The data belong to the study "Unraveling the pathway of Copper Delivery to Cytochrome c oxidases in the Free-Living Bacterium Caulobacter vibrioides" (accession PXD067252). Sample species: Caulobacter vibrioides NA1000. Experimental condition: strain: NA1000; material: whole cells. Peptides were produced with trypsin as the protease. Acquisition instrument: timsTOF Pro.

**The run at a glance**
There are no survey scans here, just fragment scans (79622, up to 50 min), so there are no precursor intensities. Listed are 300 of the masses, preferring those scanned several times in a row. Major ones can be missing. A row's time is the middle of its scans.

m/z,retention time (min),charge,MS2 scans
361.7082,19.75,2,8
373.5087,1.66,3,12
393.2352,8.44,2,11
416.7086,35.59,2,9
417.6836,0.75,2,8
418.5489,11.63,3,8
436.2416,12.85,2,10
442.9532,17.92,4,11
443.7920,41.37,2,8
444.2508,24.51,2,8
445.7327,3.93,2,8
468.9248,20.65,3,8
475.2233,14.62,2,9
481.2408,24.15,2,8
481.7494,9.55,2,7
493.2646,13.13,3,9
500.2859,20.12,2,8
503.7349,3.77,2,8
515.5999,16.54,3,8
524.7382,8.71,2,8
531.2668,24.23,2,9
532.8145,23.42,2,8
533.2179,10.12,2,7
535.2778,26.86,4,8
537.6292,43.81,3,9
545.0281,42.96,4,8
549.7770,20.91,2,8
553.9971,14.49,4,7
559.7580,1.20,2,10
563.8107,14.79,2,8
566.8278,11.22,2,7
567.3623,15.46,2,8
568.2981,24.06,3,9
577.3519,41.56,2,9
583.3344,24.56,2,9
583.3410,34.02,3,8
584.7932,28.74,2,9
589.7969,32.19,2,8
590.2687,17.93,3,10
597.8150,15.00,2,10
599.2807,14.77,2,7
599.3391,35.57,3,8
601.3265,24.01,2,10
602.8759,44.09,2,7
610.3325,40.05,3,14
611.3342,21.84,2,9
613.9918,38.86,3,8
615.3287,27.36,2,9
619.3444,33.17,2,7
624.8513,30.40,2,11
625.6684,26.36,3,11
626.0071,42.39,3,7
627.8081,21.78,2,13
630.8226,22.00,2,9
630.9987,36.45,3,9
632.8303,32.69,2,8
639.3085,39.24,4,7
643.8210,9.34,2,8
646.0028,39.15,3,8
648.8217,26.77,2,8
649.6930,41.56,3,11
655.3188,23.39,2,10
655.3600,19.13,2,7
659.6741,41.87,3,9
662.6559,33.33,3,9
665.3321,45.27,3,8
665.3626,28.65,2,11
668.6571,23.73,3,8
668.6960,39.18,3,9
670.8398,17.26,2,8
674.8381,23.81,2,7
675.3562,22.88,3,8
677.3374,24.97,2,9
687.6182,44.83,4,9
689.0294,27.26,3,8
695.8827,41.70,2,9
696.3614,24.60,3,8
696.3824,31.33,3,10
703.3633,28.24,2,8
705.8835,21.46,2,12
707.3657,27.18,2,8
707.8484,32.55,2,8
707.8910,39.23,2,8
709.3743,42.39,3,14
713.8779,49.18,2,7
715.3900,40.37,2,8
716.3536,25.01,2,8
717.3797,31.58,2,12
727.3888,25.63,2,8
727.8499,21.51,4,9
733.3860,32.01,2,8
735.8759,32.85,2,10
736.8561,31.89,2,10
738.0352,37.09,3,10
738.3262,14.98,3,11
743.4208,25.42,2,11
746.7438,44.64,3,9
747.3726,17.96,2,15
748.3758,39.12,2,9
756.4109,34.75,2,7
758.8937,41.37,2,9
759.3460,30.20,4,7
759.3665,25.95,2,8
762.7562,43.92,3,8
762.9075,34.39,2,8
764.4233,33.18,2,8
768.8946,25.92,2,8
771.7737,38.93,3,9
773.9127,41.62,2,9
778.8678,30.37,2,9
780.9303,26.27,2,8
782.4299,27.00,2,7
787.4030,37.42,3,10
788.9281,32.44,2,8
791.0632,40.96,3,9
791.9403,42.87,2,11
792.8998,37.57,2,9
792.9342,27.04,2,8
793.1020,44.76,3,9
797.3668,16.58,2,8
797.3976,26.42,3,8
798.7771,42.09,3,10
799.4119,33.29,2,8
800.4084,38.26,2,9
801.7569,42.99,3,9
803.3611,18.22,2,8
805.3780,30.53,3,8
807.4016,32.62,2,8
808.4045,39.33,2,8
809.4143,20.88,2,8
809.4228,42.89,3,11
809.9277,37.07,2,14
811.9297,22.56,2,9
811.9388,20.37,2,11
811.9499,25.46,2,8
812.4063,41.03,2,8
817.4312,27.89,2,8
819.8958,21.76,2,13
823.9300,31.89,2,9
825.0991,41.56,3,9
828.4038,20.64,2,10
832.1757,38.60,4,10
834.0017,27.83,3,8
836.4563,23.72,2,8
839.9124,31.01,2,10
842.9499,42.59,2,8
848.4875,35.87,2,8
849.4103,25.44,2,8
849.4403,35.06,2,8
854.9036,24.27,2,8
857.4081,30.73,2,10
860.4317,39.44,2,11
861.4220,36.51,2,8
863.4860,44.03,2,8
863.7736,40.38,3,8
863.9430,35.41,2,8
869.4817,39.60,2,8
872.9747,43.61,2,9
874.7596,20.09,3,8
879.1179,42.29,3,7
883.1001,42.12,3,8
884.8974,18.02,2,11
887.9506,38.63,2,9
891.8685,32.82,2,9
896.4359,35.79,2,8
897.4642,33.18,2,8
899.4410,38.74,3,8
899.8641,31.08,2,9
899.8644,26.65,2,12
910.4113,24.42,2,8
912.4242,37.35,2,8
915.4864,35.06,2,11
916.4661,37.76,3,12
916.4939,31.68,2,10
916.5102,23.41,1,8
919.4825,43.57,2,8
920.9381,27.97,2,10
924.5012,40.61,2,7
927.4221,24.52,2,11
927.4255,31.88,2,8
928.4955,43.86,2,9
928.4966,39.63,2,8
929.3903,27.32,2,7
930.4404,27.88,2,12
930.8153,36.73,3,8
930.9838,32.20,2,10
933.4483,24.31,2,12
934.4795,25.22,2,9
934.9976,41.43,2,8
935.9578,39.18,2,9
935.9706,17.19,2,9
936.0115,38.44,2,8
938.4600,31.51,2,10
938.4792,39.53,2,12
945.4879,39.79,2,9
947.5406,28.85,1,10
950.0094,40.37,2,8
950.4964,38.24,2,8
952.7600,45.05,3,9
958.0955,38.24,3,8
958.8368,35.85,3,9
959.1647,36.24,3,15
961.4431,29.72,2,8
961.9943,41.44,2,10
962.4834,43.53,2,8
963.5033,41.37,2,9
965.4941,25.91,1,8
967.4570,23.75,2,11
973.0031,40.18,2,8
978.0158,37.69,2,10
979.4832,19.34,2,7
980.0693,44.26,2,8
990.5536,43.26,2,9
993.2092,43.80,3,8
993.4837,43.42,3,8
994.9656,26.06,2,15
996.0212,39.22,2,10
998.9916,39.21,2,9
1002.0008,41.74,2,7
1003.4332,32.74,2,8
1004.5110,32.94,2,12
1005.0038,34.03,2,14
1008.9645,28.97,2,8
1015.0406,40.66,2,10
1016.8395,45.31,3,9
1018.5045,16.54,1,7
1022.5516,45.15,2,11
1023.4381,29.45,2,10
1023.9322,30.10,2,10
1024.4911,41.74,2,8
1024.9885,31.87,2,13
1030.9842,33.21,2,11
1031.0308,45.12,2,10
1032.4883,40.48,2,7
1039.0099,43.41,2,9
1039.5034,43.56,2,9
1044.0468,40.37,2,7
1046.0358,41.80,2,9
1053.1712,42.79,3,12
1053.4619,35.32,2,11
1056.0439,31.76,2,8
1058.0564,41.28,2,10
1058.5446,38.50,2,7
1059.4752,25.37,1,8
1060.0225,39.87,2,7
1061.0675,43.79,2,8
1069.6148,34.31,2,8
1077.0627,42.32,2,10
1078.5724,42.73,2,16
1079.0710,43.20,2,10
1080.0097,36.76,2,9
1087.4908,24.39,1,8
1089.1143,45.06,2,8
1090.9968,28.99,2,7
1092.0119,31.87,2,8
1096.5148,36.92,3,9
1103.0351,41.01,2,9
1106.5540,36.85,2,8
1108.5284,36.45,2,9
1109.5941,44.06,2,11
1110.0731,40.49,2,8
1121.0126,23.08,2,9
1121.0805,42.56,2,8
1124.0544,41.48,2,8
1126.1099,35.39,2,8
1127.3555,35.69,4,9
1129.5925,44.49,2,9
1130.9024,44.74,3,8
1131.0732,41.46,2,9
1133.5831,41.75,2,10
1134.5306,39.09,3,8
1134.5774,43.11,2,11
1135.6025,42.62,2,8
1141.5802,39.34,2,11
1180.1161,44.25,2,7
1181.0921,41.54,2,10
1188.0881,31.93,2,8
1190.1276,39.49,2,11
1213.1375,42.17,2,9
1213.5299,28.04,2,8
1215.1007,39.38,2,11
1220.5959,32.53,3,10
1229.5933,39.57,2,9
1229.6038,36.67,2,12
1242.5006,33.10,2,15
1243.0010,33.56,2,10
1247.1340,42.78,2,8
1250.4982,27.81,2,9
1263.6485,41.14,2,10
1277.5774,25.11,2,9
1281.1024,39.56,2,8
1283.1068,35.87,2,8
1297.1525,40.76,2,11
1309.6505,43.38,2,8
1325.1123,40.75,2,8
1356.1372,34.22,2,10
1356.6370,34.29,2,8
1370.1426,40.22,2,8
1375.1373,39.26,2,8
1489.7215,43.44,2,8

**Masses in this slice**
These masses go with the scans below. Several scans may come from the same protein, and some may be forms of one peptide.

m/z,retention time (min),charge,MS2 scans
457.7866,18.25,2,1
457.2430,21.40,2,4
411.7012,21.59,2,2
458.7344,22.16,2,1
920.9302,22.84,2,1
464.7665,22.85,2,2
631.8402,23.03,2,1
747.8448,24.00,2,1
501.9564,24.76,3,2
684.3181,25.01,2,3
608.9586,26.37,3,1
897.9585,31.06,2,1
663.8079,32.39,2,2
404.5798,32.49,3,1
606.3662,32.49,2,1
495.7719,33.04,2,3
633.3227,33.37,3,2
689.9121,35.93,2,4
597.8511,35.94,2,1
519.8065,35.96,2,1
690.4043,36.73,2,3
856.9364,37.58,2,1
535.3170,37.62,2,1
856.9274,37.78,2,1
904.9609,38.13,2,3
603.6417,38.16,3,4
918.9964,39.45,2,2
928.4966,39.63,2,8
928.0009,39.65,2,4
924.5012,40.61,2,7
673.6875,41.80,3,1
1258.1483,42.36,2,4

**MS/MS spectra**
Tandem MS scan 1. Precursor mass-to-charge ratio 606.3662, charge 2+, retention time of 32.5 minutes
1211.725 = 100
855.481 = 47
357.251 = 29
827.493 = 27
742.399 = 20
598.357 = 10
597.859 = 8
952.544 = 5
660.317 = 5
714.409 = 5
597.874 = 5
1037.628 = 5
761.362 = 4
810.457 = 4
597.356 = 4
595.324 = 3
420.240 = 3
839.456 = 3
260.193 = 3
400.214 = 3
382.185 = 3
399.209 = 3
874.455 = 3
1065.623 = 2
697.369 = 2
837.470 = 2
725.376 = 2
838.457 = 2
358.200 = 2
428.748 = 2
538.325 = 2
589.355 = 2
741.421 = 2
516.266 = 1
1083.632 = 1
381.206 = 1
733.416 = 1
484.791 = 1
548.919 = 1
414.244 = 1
Peak labels: y2+ at 260.19, y3+ at 357.25, b3-H2O+ at 381.21, b3-NH3+ at 382.19, b3+ at 399.21, b5+ at 595.32, parent-H2O++ at 597.36, parent-NH3++ at 597.86, parent-NH3++ iso1 at 598.36, b6-NH3+ at 725.38, b6+ at 742.40, a7+ at 827.49, b7-H2O+ at 837.47, b7-NH3+ at 838.46, b7+ at 855.48, b8+ at 952.54, a9+ at 1037.63, b9+ at 1065.62, parent+ at 1211.73
Peptide: QNRPVFIPLK (firm)

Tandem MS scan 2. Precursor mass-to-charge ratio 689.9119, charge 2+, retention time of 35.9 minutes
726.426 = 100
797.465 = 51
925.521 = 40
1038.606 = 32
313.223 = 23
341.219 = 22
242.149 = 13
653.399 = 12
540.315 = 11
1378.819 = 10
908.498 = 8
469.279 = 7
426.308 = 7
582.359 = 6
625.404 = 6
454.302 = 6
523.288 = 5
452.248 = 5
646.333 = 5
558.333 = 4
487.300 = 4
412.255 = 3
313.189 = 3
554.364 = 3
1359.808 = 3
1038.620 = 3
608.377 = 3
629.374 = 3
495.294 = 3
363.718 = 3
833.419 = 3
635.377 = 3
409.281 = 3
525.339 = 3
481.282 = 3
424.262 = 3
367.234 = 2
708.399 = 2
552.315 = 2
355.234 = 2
Peak labels: b3+ at 242.15, internal LQA at 313.19, a4+ at 313.22, b4+ at 341.22, y7++ at 363.72, internal VLQA at 412.26, a5+ at 426.31, b5+ at 454.30, y4+ at 487.30, internal PAAQLA at 552.32, a6+ at 554.36, y5+ at 558.33, b6+ at 582.36, a7+ at 625.40, y6+ at 629.37, b7+ at 653.40, y7+ at 726.43, y8+ at 797.47, y9-NH3+ at 908.50, y9+ at 925.52, y10+ at 1038.61, parent+ at 1378.82
Peptide: IAGVLQAPAAQLAR (firm)

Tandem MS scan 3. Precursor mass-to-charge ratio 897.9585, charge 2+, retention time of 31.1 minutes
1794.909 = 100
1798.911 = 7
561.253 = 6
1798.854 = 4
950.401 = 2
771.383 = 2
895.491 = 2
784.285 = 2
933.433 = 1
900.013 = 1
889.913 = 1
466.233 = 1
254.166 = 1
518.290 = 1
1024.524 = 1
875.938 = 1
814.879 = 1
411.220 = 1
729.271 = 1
Peak labels: y5+ at 561.25, y7+ at 771.38, b9+ at 895.49, b10+ at 1024.52, parent+ at 1794.91
Peptide: RPGTMAPAIEPLPDDSK (tentative)

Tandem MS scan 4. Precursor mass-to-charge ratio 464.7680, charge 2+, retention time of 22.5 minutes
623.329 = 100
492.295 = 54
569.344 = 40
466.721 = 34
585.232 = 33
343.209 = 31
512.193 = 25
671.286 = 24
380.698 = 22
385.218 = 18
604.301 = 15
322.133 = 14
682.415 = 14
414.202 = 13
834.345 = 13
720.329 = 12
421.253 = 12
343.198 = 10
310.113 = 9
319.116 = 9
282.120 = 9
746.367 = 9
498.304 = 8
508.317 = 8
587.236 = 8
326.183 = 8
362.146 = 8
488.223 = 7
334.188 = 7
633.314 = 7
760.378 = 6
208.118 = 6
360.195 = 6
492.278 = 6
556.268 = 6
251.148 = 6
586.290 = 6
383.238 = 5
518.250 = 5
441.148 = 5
Peak labels: b3+ at 360.20, y3+ at 385.22, y4+ at 498.30, y5+ at 569.34, y6+ at 682.42
Peptide: VM(+15.99)LALTHK (good)

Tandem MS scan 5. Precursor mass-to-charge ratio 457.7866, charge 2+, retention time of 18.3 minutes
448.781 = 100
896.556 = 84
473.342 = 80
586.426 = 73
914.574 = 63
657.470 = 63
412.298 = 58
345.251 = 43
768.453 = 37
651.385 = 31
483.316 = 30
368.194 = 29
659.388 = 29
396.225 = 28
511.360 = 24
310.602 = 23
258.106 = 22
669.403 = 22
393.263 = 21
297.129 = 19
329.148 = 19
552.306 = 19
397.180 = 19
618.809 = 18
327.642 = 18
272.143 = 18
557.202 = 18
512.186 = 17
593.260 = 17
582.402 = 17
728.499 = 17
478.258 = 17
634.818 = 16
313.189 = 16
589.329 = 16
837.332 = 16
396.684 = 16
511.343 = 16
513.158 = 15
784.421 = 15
Peak labels: b3+ at 258.11, b4+ at 329.15, y3+ at 345.25, y8++ at 393.26, parent-H2O++ at 448.78, y4+ at 473.34, b6-H2O+ at 552.31, y5+ at 586.43, b7-H2O+ at 651.39, y6+ at 657.47, b7+ at 669.40, y7+ at 728.50, b8+ at 768.45
Peptide: EGAAIKVVK (firm)

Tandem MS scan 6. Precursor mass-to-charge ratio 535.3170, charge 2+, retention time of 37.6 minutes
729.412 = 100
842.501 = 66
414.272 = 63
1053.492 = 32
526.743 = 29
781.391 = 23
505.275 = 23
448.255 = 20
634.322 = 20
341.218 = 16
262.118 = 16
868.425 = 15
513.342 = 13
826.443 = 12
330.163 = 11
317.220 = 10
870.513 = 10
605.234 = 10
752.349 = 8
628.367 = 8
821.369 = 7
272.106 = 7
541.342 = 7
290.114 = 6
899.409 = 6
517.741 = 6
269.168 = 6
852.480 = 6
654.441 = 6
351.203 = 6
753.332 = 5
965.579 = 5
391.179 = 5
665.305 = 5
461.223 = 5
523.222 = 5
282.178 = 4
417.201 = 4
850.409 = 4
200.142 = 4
Peak labels: a2+ at 200.14, y3+ at 317.22, b3+ at 341.22, y4+ at 414.27, y5+ at 513.34, y6+ at 628.37, y7+ at 729.41, y8+ at 842.50
Peptide: NLITDVPGLK (firm)

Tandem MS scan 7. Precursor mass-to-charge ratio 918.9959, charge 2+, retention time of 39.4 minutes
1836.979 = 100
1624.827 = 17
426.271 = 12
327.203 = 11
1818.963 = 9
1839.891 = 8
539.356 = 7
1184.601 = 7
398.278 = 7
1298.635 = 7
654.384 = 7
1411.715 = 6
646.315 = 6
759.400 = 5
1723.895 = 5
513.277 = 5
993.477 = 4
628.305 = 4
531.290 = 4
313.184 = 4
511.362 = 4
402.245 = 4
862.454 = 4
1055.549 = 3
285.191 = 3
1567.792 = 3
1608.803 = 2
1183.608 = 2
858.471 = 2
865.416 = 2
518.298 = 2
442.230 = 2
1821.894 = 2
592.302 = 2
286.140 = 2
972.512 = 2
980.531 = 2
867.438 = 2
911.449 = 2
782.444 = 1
Peak labels: b4+ at 327.20, a5+ at 398.28, y4+ at 402.25, b5+ at 426.27, internal NVLD at 442.23, a6+ at 511.36, y5-H2O+ at 513.28, y5+ at 531.29, b6+ at 539.36, y11++ at 592.30, y6-H2O+ at 628.31, y6+ at 646.32, b7+ at 654.38, y7+ at 759.40, b8+ at 782.44, y8+ at 858.47, y17++ at 862.45, y9+ at 972.51, y10+ at 1055.55, y11+ at 1183.61, y12+ at 1298.64, y13+ at 1411.72, y15+ at 1567.79, y16+ at 1624.83, y17+ at 1723.90, parent+ at 1836.98
Peptide: IVGGVLDQT(-18.01)NVLDEAGVR (good)

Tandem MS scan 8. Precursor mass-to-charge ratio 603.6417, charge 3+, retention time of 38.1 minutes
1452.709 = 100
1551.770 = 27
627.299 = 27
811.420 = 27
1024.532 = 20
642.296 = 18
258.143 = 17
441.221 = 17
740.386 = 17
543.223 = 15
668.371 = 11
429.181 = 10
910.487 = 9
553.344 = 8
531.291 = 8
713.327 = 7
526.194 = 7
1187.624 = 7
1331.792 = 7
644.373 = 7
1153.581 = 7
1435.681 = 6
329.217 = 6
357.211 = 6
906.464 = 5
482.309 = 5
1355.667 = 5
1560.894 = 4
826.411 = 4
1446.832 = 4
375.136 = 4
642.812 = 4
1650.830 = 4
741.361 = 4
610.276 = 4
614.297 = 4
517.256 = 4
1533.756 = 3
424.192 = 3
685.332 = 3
Peak labels: b3+ at 258.14, a4+ at 329.22, b4+ at 357.21, internal MEN at 375.14, y3-NH3+ at 424.19, internal PAME at 429.18, y3+ at 441.22, internal PAMEN at 543.22, y4-NH3+ at 610.28, y4+ at 627.30, internal PAMENV at 642.30, y10++ at 642.81, y5+ at 740.39, y6+ at 811.42, y7+ at 910.49, y8+ at 1024.53, y9+ at 1153.58, y11+ at 1355.67, y12-NH3+ at 1435.68, y12+ at 1452.71, y13-H2O+ at 1533.76, y13+ at 1551.77, y14+ at 1650.83
Peptide: SAVVPAMENVALWHER (firm)

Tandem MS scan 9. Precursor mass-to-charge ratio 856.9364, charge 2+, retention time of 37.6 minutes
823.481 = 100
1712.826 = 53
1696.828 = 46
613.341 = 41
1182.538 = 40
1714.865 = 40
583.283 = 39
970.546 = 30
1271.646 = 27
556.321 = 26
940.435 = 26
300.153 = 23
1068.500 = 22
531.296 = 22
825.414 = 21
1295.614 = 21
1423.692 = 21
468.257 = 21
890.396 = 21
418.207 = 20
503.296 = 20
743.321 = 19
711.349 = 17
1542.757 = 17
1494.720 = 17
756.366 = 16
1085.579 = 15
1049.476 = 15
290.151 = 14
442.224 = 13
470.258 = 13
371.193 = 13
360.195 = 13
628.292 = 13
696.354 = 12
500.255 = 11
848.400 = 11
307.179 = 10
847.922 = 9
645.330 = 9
Peak labels: b3+ at 300.15, y4+ at 360.20, b4+ at 371.19, b5+ at 442.22, y6+ at 556.32, y7+ at 613.34, b7+ at 628.29, b8+ at 743.32, y9+ at 823.48, parent-H2O++ at 847.92, b9+ at 890.40, y10+ at 970.55, y11+ at 1085.58, y13+ at 1271.65, y16+ at 1542.76
Peptide: AVEAAGEDFPLGPVGAGR (firm)
Further peaks fit a co-eluting peptide: AFAQLNQDEIDAGLHA, charge 2, m/z 856.92; its peaks: b3+ at 290.15, b4+ at 418.21, y5+ at 468.26, b5+ at 531.30, y6+ at 583.28, y8+ at 825.41, y9+ at 940.44, y10+ at 1068.50, y11+ at 1182.54, y14+ at 1494.72

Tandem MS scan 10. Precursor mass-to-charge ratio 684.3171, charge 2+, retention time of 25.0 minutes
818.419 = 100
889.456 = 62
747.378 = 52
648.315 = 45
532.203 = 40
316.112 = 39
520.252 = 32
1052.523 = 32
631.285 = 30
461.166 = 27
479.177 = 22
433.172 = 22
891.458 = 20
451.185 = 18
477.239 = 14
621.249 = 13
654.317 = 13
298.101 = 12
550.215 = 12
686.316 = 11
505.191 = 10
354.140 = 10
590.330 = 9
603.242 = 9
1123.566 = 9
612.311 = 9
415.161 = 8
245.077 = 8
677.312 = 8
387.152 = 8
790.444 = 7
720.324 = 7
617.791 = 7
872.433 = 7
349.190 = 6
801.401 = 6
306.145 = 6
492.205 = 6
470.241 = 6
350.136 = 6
Peak labels: b2+ at 245.08, b3-H2O+ at 298.10, internal AYA at 306.15, b3+ at 316.11, y3+ at 349.19, internal DAY at 350.14, a4+ at 451.19, b4-H2O+ at 461.17, b4+ at 479.18, y5+ at 520.25, b5-H2O+ at 532.20, b5+ at 550.22, b6-H2O+ at 603.24, b6+ at 621.25, y6-NH3+ at 631.29, y6+ at 648.32, b7+ at 720.32, y7+ at 747.38, y8-NH3+ at 801.40, y8+ at 818.42, y9-NH3+ at 872.43, y9+ at 889.46, y10+ at 1052.52, y11+ at 1123.57
Peptide: EDAYAAVQGNAMK (firm)

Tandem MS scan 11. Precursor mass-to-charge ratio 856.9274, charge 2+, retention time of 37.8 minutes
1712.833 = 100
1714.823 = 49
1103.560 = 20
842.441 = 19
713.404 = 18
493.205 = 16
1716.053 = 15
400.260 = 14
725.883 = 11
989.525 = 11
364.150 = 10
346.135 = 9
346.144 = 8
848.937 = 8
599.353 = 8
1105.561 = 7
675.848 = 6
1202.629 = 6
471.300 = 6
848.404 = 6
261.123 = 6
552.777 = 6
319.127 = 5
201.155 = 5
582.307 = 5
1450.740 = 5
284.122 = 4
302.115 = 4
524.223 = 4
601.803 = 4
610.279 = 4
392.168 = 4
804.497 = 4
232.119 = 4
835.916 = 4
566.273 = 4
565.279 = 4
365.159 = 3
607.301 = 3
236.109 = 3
Peak labels: b3-H2O+ at 346.14, b3+ at 364.15, y3+ at 400.26, y4+ at 471.30, b4-H2O+ at 493.21, y5+ at 599.35, b5+ at 610.28, y6+ at 713.40, y12++ at 725.88, y7+ at 842.44, parent-NH3++ at 848.40, y8+ at 989.53, y9+ at 1103.56, y10+ at 1202.63, y12+ at 1450.74, parent+ at 1712.83
Peptide: DFTFVNFENQAKPR (firm)

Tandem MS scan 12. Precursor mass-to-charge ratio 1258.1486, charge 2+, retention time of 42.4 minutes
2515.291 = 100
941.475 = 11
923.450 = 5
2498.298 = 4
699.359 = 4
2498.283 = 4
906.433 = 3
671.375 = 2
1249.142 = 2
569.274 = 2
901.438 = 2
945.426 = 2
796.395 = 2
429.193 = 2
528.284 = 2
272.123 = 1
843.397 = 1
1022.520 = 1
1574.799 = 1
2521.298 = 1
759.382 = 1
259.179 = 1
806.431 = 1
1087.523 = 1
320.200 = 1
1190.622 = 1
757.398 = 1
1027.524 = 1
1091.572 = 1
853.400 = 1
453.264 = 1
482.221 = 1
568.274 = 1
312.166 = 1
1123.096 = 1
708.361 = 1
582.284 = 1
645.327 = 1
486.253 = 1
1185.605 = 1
Peak labels: b3+ at 272.12, b6-H2O+ at 568.27, b7+ at 699.36, b8-NH3+ at 796.40, y8+ at 806.43, b9-NH3+ at 853.40, b10-H2O+ at 923.45, b10+ at 941.48, y21++ at 1022.52, y11+ at 1091.57, y12+ at 1190.62, parent-H2O++ at 1249.14, y16+ at 1574.80, parent+ at 2515.29
Peptide: GDVLSNINGAPVTSVADVTSAVETAK (good)

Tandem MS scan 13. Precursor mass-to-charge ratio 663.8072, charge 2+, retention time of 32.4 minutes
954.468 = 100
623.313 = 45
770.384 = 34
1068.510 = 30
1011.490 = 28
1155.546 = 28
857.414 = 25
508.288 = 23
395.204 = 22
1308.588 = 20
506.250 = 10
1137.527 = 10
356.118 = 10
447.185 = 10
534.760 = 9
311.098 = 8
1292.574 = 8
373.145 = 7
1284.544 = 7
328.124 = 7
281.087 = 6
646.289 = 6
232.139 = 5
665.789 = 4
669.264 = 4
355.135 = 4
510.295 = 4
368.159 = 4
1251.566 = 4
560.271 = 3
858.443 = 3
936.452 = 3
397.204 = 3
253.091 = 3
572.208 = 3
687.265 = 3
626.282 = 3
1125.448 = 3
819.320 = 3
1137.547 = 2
Peak labels: y2+ at 232.14, b5-H2O+ at 355.14, b5-NH3+ at 356.12, b5+ at 373.15, y3+ at 395.20, internal PSFD at 447.19, y9++ at 506.25, y4+ at 508.29, y10++ at 534.76, internal PSFDI at 560.27, y5+ at 623.31, b8-NH3+ at 687.27, y6+ at 770.38, b9+ at 819.32, y7+ at 857.41, y8-H2O+ at 936.45, y8+ at 954.47, y9+ at 1011.49, y10+ at 1068.51, y11-H2O+ at 1137.53, y11+ at 1155.55, y12-H2O+ at 1251.57
Peptide: GNSGGPSFDIYGR (firm)

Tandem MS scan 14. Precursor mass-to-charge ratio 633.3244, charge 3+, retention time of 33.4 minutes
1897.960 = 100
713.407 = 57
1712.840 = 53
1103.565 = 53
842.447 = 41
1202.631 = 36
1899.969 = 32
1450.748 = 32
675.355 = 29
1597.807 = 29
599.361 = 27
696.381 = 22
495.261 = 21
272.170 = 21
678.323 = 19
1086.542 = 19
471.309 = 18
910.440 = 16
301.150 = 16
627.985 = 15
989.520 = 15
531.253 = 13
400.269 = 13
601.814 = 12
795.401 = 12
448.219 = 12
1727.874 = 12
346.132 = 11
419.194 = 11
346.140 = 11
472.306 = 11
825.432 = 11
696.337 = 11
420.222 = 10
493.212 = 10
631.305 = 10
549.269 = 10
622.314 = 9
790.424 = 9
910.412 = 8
Relative to scan 11, the neutral mass is about 185.11 Da heavier. The peaks in common include that scan's y4+, y5+, y6+, y7+, y8+, y9+, y10+ and y12+. Shifted by that mass: scan 11's b3+ to 549.27 (b5+ here), b5+ to 795.40 (b7+ here).
Peak labels: y2+ at 272.17, b3+ at 301.15, y3+ at 400.27, a4+ at 420.22, b4+ at 448.22, y4+ at 471.31, y8++ at 495.26, b5-H2O+ at 531.25, b5+ at 549.27, y5+ at 599.36, y10++ at 601.81, y11++ at 675.36, b6-H2O+ at 678.32, b6+ at 696.34, y6-NH3+ at 696.38, y6+ at 713.41, b7+ at 795.40, y7-NH3+ at 825.43, y7+ at 842.45, y8+ at 989.52, y9-NH3+ at 1086.54, y9+ at 1103.57, y10+ at 1202.63, y12+ at 1450.75, y13+ at 1597.81, y14+ at 1712.84, parent+ at 1897.96
Peptide: GKDFTFVNFENQAKPR (firm)

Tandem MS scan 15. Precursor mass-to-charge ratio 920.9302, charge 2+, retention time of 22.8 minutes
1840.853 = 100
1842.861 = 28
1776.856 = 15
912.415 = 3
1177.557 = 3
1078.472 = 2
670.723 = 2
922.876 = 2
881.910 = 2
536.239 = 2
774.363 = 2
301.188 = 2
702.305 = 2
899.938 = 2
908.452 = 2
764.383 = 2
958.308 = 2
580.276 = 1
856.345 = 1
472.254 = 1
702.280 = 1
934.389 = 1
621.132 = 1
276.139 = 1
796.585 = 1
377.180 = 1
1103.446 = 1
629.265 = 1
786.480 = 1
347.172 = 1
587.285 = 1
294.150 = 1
Peak labels: y2-H2O+ at 276.14, y2+ at 294.15, y3-CH4SO+ at 301.19, y5-CH4SO+ at 472.25, y5+ at 536.24, b11-H2O++ at 580.28, b5+ at 587.29, b6+ at 702.31, b15++ at 774.36, parent-NH3++ at 912.42, b10+ at 1078.47, b11+ at 1177.56, parent+ at 1840.85
Peptide: DVSREDAYAAVQGNAM(+15.99)K (good)

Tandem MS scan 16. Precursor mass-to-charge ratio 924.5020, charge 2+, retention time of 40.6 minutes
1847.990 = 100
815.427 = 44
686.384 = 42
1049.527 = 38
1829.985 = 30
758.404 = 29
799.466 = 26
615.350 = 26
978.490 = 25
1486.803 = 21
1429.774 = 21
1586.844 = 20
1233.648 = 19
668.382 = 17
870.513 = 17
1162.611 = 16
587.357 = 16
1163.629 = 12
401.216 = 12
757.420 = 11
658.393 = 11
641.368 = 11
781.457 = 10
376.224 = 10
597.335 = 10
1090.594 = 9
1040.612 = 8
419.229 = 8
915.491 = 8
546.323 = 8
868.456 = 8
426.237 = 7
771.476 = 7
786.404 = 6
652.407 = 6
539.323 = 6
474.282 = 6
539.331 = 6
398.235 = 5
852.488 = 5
Peak labels: y4+ at 376.22, b4-H2O+ at 401.22, b4+ at 419.23, y6+ at 546.32, a6+ at 587.36, b6-H2O+ at 597.34, b6+ at 615.35, a7+ at 658.39, b7-H2O+ at 668.38, b7+ at 686.38, y8+ at 758.40, a8+ at 771.48, b8-H2O+ at 781.46, b8+ at 799.47, y9+ at 815.43, b9+ at 870.51, parent-H2O++ at 915.49, y10+ at 978.49, y11+ at 1049.53, b11+ at 1090.59, y12+ at 1162.61, y13+ at 1233.65, y15+ at 1429.77, y16+ at 1486.80, parent+ at 1847.99
Peptide: LFTGPVAIAYGPDAVSAAK (firm)

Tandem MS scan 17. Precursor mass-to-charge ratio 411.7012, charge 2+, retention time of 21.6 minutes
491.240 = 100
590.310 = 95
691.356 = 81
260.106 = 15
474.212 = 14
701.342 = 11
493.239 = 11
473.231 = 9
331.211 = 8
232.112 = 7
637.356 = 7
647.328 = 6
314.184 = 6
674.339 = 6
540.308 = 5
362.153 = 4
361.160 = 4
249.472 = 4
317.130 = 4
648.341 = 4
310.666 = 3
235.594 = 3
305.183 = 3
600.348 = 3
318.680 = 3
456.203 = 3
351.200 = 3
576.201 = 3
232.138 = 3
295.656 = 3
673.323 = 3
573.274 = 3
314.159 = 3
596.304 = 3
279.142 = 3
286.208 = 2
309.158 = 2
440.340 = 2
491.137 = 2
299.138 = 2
Peak labels: internal VC(+57.02)-CO at 232.11, y2+ at 232.14, internal VC(+57.02) at 260.11, y5++ at 295.66, b3-H2O+ at 314.16, y3-NH3+ at 314.18, internal C(+57.02)VG at 317.13, y3+ at 331.21, y4-H2O+ at 473.23, y4-NH3+ at 474.21, y4+ at 491.24, y5-NH3+ at 573.27, y5+ at 590.31, y6-NH3+ at 674.34, y6+ at 691.36
Peptide: MTVC(+57.02)VGR (firm)

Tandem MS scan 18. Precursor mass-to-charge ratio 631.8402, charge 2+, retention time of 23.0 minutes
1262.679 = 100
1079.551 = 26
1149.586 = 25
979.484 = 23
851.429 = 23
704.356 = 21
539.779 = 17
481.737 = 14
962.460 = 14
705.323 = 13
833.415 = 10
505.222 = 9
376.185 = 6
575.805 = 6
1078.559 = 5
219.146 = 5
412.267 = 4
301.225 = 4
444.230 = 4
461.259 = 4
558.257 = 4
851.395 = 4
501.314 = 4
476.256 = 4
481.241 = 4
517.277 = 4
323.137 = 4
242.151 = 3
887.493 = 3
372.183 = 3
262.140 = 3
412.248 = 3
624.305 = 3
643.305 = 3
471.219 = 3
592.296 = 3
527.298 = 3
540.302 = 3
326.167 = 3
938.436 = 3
Peak labels: y2+ at 262.14, y3+ at 376.19, b4+ at 412.25, y8-H2O++ at 481.24, y8-NH3++ at 481.74, y4+ at 505.22, y9++ at 539.78, y6+ at 704.36, y7-H2O+ at 833.42, y7+ at 851.43, b8+ at 887.49, y8-NH3+ at 962.46, y8+ at 979.48, y9+ at 1078.56, y10+ at 1149.59, parent+ at 1262.68
Peptide: IAVQFAKENDK (firm)

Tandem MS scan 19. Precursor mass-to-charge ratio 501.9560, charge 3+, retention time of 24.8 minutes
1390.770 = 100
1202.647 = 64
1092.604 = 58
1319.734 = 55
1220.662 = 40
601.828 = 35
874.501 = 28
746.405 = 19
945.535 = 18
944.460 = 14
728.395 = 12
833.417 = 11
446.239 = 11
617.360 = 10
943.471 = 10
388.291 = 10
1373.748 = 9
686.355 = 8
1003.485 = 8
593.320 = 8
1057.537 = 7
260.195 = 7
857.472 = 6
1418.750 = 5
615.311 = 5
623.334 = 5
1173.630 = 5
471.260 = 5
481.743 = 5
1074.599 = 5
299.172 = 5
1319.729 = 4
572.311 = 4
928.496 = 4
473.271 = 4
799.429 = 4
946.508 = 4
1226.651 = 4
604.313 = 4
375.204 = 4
Relative to scan 18, this peptide measures about 241.18 Da heavier. Moved by the same mass: that scan's y3+ to 617.36 (y5+ here), y4+ to 746.41 (y6+ here), y6+ to 945.54 (y8+ here), y7+ to 1092.60 (y9+ here), y8+ to 1220.66 (y10+ here).
Peak labels: y2+ at 260.20, internal AVQ at 299.17, internal VQF at 375.20, y3+ at 388.29, internal AVQF at 446.24, y8++ at 473.27, y10-H2O++ at 601.83, y5+ at 617.36, y6-H2O+ at 728.40, y6+ at 746.41, y7-NH3+ at 857.47, y7+ at 874.50, y8+ at 945.54, y9-H2O+ at 1074.60, y9+ at 1092.60, y10-H2O+ at 1202.65, y10+ at 1220.66, b11-H2O+ at 1226.65, y11+ at 1319.73, y12-NH3+ at 1373.75, y12+ at 1390.77
Peptide: IAVQFAKENDKLK (firm)

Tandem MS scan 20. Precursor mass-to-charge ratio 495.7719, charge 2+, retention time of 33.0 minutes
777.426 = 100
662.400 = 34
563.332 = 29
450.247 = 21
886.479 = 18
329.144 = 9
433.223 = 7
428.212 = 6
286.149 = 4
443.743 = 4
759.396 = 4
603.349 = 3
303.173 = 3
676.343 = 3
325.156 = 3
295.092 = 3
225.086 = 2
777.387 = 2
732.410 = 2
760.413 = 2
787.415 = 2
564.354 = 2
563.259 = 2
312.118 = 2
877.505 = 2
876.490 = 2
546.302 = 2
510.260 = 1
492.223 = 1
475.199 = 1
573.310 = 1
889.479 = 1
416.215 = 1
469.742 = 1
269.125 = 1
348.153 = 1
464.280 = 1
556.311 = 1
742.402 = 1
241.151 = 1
Peak labels: y2-NH3+ at 286.15, y2+ at 303.17, b3-NH3+ at 312.12, b3+ at 329.14, b4+ at 428.21, y3-NH3+ at 433.22, y3+ at 450.25, y4-NH3+ at 546.30, y4+ at 563.33, y5+ at 662.40, y6-NH3+ at 760.41, y6+ at 777.43, y7+ at 876.49
Peptide: NVDVIFQR (firm)

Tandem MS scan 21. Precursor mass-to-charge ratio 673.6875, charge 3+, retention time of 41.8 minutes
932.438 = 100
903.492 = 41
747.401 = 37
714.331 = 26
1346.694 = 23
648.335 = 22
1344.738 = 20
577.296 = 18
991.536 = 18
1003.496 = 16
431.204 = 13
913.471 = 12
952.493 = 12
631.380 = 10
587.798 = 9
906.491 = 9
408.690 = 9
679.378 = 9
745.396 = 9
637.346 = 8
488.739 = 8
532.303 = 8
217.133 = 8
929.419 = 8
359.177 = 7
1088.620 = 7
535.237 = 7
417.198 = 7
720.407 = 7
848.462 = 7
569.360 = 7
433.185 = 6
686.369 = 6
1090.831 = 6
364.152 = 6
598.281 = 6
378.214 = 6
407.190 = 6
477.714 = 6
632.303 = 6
Peak labels: b7++ at 431.20, y5+ at 577.30, y6+ at 648.34, b13++ at 686.37, b6+ at 714.33, y7+ at 747.40, y9+ at 903.49, b8+ at 932.44
Peptide: DRHAAYFAALGVVASSVER (good)

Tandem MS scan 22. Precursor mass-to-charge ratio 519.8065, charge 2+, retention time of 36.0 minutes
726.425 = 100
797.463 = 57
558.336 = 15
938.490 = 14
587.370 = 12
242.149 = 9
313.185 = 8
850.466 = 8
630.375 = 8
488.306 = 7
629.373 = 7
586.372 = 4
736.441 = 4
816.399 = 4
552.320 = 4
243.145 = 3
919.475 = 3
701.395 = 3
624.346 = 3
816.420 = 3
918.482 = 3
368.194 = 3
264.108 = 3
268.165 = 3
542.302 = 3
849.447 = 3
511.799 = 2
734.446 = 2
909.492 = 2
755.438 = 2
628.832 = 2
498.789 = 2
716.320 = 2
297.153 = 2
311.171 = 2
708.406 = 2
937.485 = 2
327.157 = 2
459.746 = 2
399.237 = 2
Against scan 2, this peptide measures about 340.21 Da lighter. Shared peaks include scan 2's y5+, y6+, y7+ and y8+. Shifted by that mass: that scan's b6+ to 242.15 (b2+ here), b7+ to 313.19 (b3+ here).
Peak labels: b2+ at 242.15, internal QAP at 297.15, internal APAA at 311.17, b3+ at 313.19, internal QAPA at 368.19, y8++ at 399.24, b6+ at 552.32, y5+ at 558.34, y6+ at 629.37, y7+ at 726.43, y8+ at 797.46
Peptide: LQAPAAQLAR (firm)

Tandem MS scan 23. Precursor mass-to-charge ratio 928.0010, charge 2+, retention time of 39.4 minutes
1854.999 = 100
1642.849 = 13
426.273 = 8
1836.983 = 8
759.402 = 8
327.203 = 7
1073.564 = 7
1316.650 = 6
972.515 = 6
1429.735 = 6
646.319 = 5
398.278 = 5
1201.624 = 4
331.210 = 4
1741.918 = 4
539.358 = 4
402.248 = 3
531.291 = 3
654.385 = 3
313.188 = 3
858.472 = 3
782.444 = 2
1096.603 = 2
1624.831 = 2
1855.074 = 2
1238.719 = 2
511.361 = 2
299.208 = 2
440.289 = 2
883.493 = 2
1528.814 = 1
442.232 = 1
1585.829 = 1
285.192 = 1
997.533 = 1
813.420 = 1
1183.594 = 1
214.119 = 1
Relative to scan 7, this peptide measures about 18.01 Da heavier. The peaks in common include that scan's b7+, b8+, y4+, y5+, y6+, y7+, y8+ and y9+. Moved by the same mass: that scan's y10+ to 1073.56, y11+ to 1201.62, y12+ to 1316.65, y13+ to 1429.74, y15+ to 1585.83.
Peak labels: internal NV at 214.12, a4+ at 299.21, internal VGGV at 313.19, b4+ at 327.20, y3+ at 331.21, a5+ at 398.28, y4+ at 402.25, b5+ at 426.27, internal NVLD at 442.23, a6+ at 511.36, y5+ at 531.29, b6+ at 539.36, y6+ at 646.32, b7+ at 654.39, y7+ at 759.40, b8+ at 782.44, y16-NH3++ at 813.42, y8+ at 858.47, b9+ at 883.49, y9+ at 972.52, b10+ at 997.53, y10+ at 1073.56, b11+ at 1096.60, y11+ at 1201.62, y12+ at 1316.65, y13+ at 1429.74, y14+ at 1528.81, y15+ at 1585.83, y16-H2O+ at 1624.83, y16+ at 1642.85, y17+ at 1741.92, parent+ at 1855.00
Peptide: IVGGVLDQTNVLDEAGVR (firm)

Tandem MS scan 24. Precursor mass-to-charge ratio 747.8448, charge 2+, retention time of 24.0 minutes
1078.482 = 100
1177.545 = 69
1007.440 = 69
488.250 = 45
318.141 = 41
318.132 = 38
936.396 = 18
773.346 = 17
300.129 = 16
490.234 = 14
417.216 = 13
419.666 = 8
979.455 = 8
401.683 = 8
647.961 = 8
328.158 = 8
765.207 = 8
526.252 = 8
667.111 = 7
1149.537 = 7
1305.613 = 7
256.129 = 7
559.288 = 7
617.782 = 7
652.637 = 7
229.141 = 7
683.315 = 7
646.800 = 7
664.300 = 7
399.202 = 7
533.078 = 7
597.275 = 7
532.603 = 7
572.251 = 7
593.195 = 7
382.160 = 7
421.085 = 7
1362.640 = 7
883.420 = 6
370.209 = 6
Peak labels: y3-H2O+ at 300.13, y3+ at 318.14, internal AAVQ at 370.21, y4-H2O+ at 399.20, y4+ at 417.22, y5+ at 488.25, y6+ at 559.29, y11++ at 597.28, b7+ at 773.35, b8+ at 936.40, a9+ at 979.46, b9+ at 1007.44, b10+ at 1078.48, b11+ at 1177.55, b12+ at 1305.61, b13+ at 1362.64
Peptide: DVSREDAYAAVQGN (firm)

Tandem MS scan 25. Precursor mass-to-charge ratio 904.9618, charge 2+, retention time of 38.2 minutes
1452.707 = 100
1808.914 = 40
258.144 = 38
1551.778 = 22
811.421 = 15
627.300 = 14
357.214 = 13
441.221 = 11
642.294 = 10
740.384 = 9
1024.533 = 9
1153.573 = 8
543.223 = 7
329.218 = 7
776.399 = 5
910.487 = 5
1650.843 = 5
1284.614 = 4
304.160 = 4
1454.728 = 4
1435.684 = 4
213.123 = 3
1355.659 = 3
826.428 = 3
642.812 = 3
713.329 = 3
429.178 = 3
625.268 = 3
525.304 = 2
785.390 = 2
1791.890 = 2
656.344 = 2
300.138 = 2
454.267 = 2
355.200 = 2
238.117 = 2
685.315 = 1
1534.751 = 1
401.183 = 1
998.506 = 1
The same neutral mass as scan 8, in a different charge state and at about the same time. Recurring here: scan 8's y7+, y8+, y9+, y10++, y11+, y12+, y13+ and y14+.
Peak labels: b3+ at 258.14, internal PAM at 300.14, y2+ at 304.16, a4+ at 329.22, b4+ at 357.21, internal PAME at 429.18, y3+ at 441.22, b5+ at 454.27, b6+ at 525.30, internal PAMEN at 543.22, y4+ at 627.30, internal PAMENV at 642.29, y10++ at 642.81, b7+ at 656.34, y5+ at 740.38, y13++ at 776.40, b8+ at 785.39, y6+ at 811.42, y7+ at 910.49, b10+ at 998.51, y8+ at 1024.53, y9+ at 1153.57, y10+ at 1284.61, y11+ at 1355.66, y12-NH3+ at 1435.68, y12+ at 1452.71, y13-NH3+ at 1534.75, y13+ at 1551.78, y14+ at 1650.84, parent+ at 1808.91
Peptide: SAVVPAMENVALWHER (firm)

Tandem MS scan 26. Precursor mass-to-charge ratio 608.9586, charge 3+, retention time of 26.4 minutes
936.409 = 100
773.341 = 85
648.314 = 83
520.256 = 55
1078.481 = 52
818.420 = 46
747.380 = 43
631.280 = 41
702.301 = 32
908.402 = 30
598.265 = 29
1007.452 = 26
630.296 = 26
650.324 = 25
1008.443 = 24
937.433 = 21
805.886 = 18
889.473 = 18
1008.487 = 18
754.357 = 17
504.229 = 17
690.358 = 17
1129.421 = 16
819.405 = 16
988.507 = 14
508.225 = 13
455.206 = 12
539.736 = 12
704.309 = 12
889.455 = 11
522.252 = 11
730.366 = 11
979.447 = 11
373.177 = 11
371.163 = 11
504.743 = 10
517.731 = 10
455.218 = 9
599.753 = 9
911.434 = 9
Against scan 15, this peptide measures about 15.99 Da lighter. Shared peaks include that scan's b6+ and b10+. Shifted by that mass: that scan's y5+ to 520.26.
Peak labels: b9++ at 504.23, y5+ at 520.26, b10++ at 539.74, y6-NH3+ at 631.28, y6+ at 648.31, b6+ at 702.30, y7-NH3+ at 730.37, y7+ at 747.38, b7+ at 773.34, y15++ at 805.89, y8+ at 818.42, y9+ at 889.46, b8+ at 936.41, a9+ at 979.45, b9+ at 1007.45, b10+ at 1078.48
Peptide: DVSREDAYAAVQGNAMK (firm)

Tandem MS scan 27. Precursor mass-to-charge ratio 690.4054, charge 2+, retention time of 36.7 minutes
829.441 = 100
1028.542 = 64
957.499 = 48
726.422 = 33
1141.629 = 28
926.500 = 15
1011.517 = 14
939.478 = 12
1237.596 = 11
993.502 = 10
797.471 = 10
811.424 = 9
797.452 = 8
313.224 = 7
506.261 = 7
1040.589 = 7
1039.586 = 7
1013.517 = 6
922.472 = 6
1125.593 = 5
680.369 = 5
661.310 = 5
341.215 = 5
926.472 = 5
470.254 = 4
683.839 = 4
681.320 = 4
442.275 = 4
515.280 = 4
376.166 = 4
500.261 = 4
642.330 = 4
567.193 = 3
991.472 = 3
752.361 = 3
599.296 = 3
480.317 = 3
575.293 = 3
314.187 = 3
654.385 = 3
Against scan 2, this peptide measures about 0.99 Da heavier. The peaks in common include that scan's b4+, y7+ and y8+. Shifted by that mass: that scan's b7+ to 654.39, y9+ to 926.50, y10+ to 1039.59.
Peak labels: a4+ at 313.22, b4+ at 341.22, b7+ at 654.39, y7+ at 726.42, y8+ at 797.47, y9+ at 926.50, y10+ at 1039.59, y10+ iso1 at 1040.59
Peptide: IAGVLQ(+0.98)APAAQLAR (fair)

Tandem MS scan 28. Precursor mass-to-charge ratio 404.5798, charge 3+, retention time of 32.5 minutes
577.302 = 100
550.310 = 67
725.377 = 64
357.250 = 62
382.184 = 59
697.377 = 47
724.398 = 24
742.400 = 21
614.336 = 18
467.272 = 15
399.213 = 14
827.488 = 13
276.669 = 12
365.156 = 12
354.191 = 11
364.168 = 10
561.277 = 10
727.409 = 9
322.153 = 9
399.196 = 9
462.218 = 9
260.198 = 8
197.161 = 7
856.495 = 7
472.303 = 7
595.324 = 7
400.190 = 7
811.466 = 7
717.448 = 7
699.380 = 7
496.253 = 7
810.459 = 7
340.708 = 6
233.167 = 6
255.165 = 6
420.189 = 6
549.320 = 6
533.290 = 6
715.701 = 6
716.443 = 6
The same neutral mass as scan 1, in a different charge state and at about the same time. The peaks in common include that scan's b3+, b5+, b6+, y2+ and y3+.
Peak labels: y2+ at 260.20, y3+ at 357.25, b3-NH3+ at 382.18, b3+ at 399.21, internal NRPV at 467.27, b5+ at 595.32, b6-H2O+ at 724.40, b6-NH3+ at 725.38, b6+ at 742.40
Peptide: QNRPVFIPLK (firm)

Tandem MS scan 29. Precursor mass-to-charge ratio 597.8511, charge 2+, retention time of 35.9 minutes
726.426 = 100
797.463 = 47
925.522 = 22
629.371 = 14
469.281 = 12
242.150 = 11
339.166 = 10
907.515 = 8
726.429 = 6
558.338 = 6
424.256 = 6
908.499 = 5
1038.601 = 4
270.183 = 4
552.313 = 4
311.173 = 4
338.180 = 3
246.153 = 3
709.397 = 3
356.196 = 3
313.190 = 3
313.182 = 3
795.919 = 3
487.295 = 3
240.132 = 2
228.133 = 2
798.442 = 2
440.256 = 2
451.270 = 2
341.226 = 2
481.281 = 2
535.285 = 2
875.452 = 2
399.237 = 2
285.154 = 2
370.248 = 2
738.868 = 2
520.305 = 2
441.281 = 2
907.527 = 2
Compared with scan 22, the neutral mass is about 156.09 Da heavier. Shared peaks include that scan's y5+, y6+, y7+, y8+ and y8++. Moved by the same mass: scan 22's b3+ to 469.28 (b5+ here).
Peak labels: internal APA at 240.13, internal LQ at 242.15, y2+ at 246.15, b3+ at 270.18, internal APAA at 311.17, internal LQA at 313.19, y8++ at 399.24, a5+ at 441.28, b5-H2O+ at 451.27, b5+ at 469.28, internal PAAQL at 481.28, y4+ at 487.30, internal PAAQLA at 552.31, y5+ at 558.34, y6+ at 629.37, y7-NH3+ at 709.40, y7+ at 726.43, y8+ at 797.46, y9-NH3+ at 908.50, y9+ at 925.52, y10+ at 1038.60
Peptide: GVLQAPAAQLAR (firm)

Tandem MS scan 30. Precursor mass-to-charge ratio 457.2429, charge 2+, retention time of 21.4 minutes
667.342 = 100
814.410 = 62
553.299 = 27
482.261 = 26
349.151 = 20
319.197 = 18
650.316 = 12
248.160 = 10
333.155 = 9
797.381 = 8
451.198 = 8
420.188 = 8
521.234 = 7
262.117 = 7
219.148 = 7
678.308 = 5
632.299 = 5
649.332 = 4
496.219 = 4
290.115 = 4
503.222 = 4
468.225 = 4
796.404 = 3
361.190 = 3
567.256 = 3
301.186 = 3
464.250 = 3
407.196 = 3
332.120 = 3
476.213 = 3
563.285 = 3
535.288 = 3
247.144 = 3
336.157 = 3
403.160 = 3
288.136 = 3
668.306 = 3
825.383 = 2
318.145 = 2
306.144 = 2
Peak labels: a2+ at 219.15, b2+ at 247.14, y2+ at 248.16, internal FN at 262.12, y3-H2O+ at 301.19, internal AYA at 306.14, internal YAT-H2O at 318.15, y3+ at 319.20, internal FNA at 333.16, internal YAT at 336.16, internal NAY at 349.15, b3+ at 361.19, internal AYAT at 407.20, internal NAYA at 420.19, y4-H2O+ at 464.25, y4+ at 482.26, internal FNAY at 496.22, y5-H2O+ at 535.29, y5+ at 553.30, y6-H2O+ at 649.33, y6-NH3+ at 650.32, y6+ at 667.34, y7-H2O+ at 796.40, y7-NH3+ at 797.38, y7+ at 814.41
Peptide: VFNAYATK (firm)

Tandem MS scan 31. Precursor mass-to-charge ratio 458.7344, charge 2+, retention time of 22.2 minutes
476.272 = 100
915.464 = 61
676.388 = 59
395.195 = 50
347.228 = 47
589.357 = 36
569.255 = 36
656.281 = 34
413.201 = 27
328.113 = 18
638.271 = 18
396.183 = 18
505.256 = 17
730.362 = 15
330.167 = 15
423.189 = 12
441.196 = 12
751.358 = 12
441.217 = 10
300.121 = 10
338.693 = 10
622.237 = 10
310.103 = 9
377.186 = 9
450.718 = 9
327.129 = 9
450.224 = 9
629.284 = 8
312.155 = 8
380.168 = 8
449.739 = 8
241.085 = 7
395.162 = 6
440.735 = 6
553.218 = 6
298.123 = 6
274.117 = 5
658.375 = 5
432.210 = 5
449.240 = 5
Peak labels: b2+ at 241.09, a3+ at 300.12, b3-H2O+ at 310.10, internal ESI-H2O at 312.16, b3+ at 328.11, internal ESI at 330.17, y6++ at 338.69, y3+ at 347.23, a4+ at 413.20, b4-H2O+ at 423.19, b4+ at 441.20, parent-NH3++ at 450.22, y4+ at 476.27, b5-NH3+ at 553.22, y5+ at 589.36, y6-H2O+ at 658.38, y6+ at 676.39
Peptide: (-17.03)-QESIESLK (firm)

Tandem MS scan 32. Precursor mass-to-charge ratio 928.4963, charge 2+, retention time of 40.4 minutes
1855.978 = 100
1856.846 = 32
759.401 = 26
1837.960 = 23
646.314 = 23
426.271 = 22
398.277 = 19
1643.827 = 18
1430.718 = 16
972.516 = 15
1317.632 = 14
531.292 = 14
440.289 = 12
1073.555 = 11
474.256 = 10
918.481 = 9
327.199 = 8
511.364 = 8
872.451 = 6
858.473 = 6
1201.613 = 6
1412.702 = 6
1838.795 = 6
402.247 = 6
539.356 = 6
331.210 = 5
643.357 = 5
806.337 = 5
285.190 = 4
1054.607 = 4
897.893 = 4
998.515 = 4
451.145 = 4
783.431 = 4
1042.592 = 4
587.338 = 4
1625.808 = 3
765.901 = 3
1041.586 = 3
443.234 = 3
Relative to scan 23, the neutral mass is about 0.99 Da heavier. Shared peaks include that scan's y3+, y4+, y5+, y6+, y7+, y8+, y9+ and y10+. Moved by the same mass: scan 23's b8+ to 783.43, b10+ to 998.52, y12+ to 1317.63, y13+ to 1430.72, y16+ to 1643.83.
Peak labels: b4+ at 327.20, y3+ at 331.21, a5+ at 398.28, y4+ at 402.25, b5+ at 426.27, a6+ at 511.36, y5+ at 531.29, b6+ at 539.36, y6+ at 646.31, y7+ at 759.40, b8+ at 783.43, y8+ at 858.47, y9+ at 972.52, b10+ at 998.52, y10+ at 1073.56, y12+ at 1317.63, y13-H2O+ at 1412.70, y13+ at 1430.72, y16-H2O+ at 1625.81, y16+ at 1643.83, parent+ at 1855.98
Peptide: IVGGVLDQ(+0.98)TNVLDEAGVR (tentative)

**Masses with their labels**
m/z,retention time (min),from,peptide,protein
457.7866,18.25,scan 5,EGAAIKVVK,rplJ
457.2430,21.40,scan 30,VFNAYATK,rplJ
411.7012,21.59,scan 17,MTVC(+57.02)VGR,Adenylosuccinate lyase (A0A0H3CCG5)
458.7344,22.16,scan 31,(-17.03)-QESIESLK,rplJ
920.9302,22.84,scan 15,DVSREDAYAAVQGNAM(+15.99)K,Adenylosuccinate lyase (A0A0H3CCG5)
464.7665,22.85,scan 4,VM(+15.99)LALTHK,Adenylosuccinate lyase (A0A0H3CCG5)
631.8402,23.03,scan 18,IAVQFAKENDK,rplJ
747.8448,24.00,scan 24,DVSREDAYAAVQGN,Adenylosuccinate lyase (A0A0H3CCG5)
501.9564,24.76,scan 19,IAVQFAKENDKLK,rplJ
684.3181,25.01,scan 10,EDAYAAVQGNAMK,Adenylosuccinate lyase (A0A0H3CCG5)
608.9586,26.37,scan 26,DVSREDAYAAVQGNAMK,Adenylosuccinate lyase (A0A0H3CCG5)
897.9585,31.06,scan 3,RPGTMAPAIEPLPDDSK (uncertain),"L-aminopeptidase/D-esterase dmpA (A0A0H3C8M9), if the peptide is right"
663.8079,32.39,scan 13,GNSGGPSFDIYGR,DegP/HtrA-family serine protease (A0A0H3CA51)
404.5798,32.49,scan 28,QNRPVFIPLK,DegP/HtrA-family serine protease (A0A0H3CA51)
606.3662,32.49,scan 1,QNRPVFIPLK,DegP/HtrA-family serine protease (A0A0H3CA51)
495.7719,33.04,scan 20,NVDVIFQR,Adenylosuccinate lyase (A0A0H3CCG5)
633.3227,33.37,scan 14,GKDFTFVNFENQAKPR,DegP/HtrA-family serine protease (A0A0H3CA51)
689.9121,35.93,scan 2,IAGVLQAPAAQLAR,rplJ
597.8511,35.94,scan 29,GVLQAPAAQLAR,rplJ
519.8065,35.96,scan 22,LQAPAAQLAR,rplJ
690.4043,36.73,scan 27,IAGVLQ(+0.98)APAAQLAR (uncertain),"rplJ, if the peptide is right"
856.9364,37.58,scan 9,AVEAAGEDFPLGPVGAGR,L-aminopeptidase/D-esterase dmpA (A0A0H3C8M9)
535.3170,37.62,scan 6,NLITDVPGLK,L-aminopeptidase/D-esterase dmpA (A0A0H3C8M9)
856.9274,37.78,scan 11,DFTFVNFENQAKPR,DegP/HtrA-family serine protease (A0A0H3CA51)
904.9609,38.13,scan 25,SAVVPAMENVALWHER,Adenylosuccinate lyase (A0A0H3CCG5)
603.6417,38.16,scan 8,SAVVPAMENVALWHER,Adenylosuccinate lyase (A0A0H3CCG5)
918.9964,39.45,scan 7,IVGGVLDQT(-18.01)NVLDEAGVR,rplJ
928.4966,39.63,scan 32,IVGGVLDQ(+0.98)TNVLDEAGVR (uncertain),"rplJ, if the peptide is right"
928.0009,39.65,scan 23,IVGGVLDQTNVLDEAGVR,rplJ
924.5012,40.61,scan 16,LFTGPVAIAYGPDAVSAAK,rplJ
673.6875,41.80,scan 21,DRHAAYFAALGVVASSVER,Adenylosuccinate lyase (A0A0H3CCG5)
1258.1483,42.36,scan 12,GDVLSNINGAPVTSVADVTSAVETAK,DegP/HtrA-family serine protease (A0A0H3CA51)

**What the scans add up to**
- Scans 1, 11, 12, 13, 14 and 28: 5 peptides of DegP/HtrA-family serine protease (CCNA_02846, A0A0H3CA51). These scans cover residues 189-204, 254-266, 479-504 and 518-527 of its 530 residues.
- Scans 2, 5, 7, 16, 18, 19, 22, 23, 29, 30 and 31: 10 peptides of Large ribosomal subunit protein uL10 (rplJ, B8GZW1). These scans cover residues 7-14, 46-54, 73-122 and 148-169 of its 172 residues. Scans 27 and 32 may belong here too.
- Scans 4, 8, 10, 15, 17, 20, 21, 24, 25 and 26: 8 peptides of Adenylosuccinate lyase (CCNA_02572, A0A0H3CCG5). These scans cover residues 136-142, 220-238, 289-304, 360-384 and 423-430 of its 436 residues.
- Scans 6 and 9: 2 peptides of L-aminopeptidase/D-esterase dmpA (CCNA_02269, A0A0H3C8M9). These scans cover residues 8-17 and 138-155 of its 330 residues. Scan 3 may belong here too.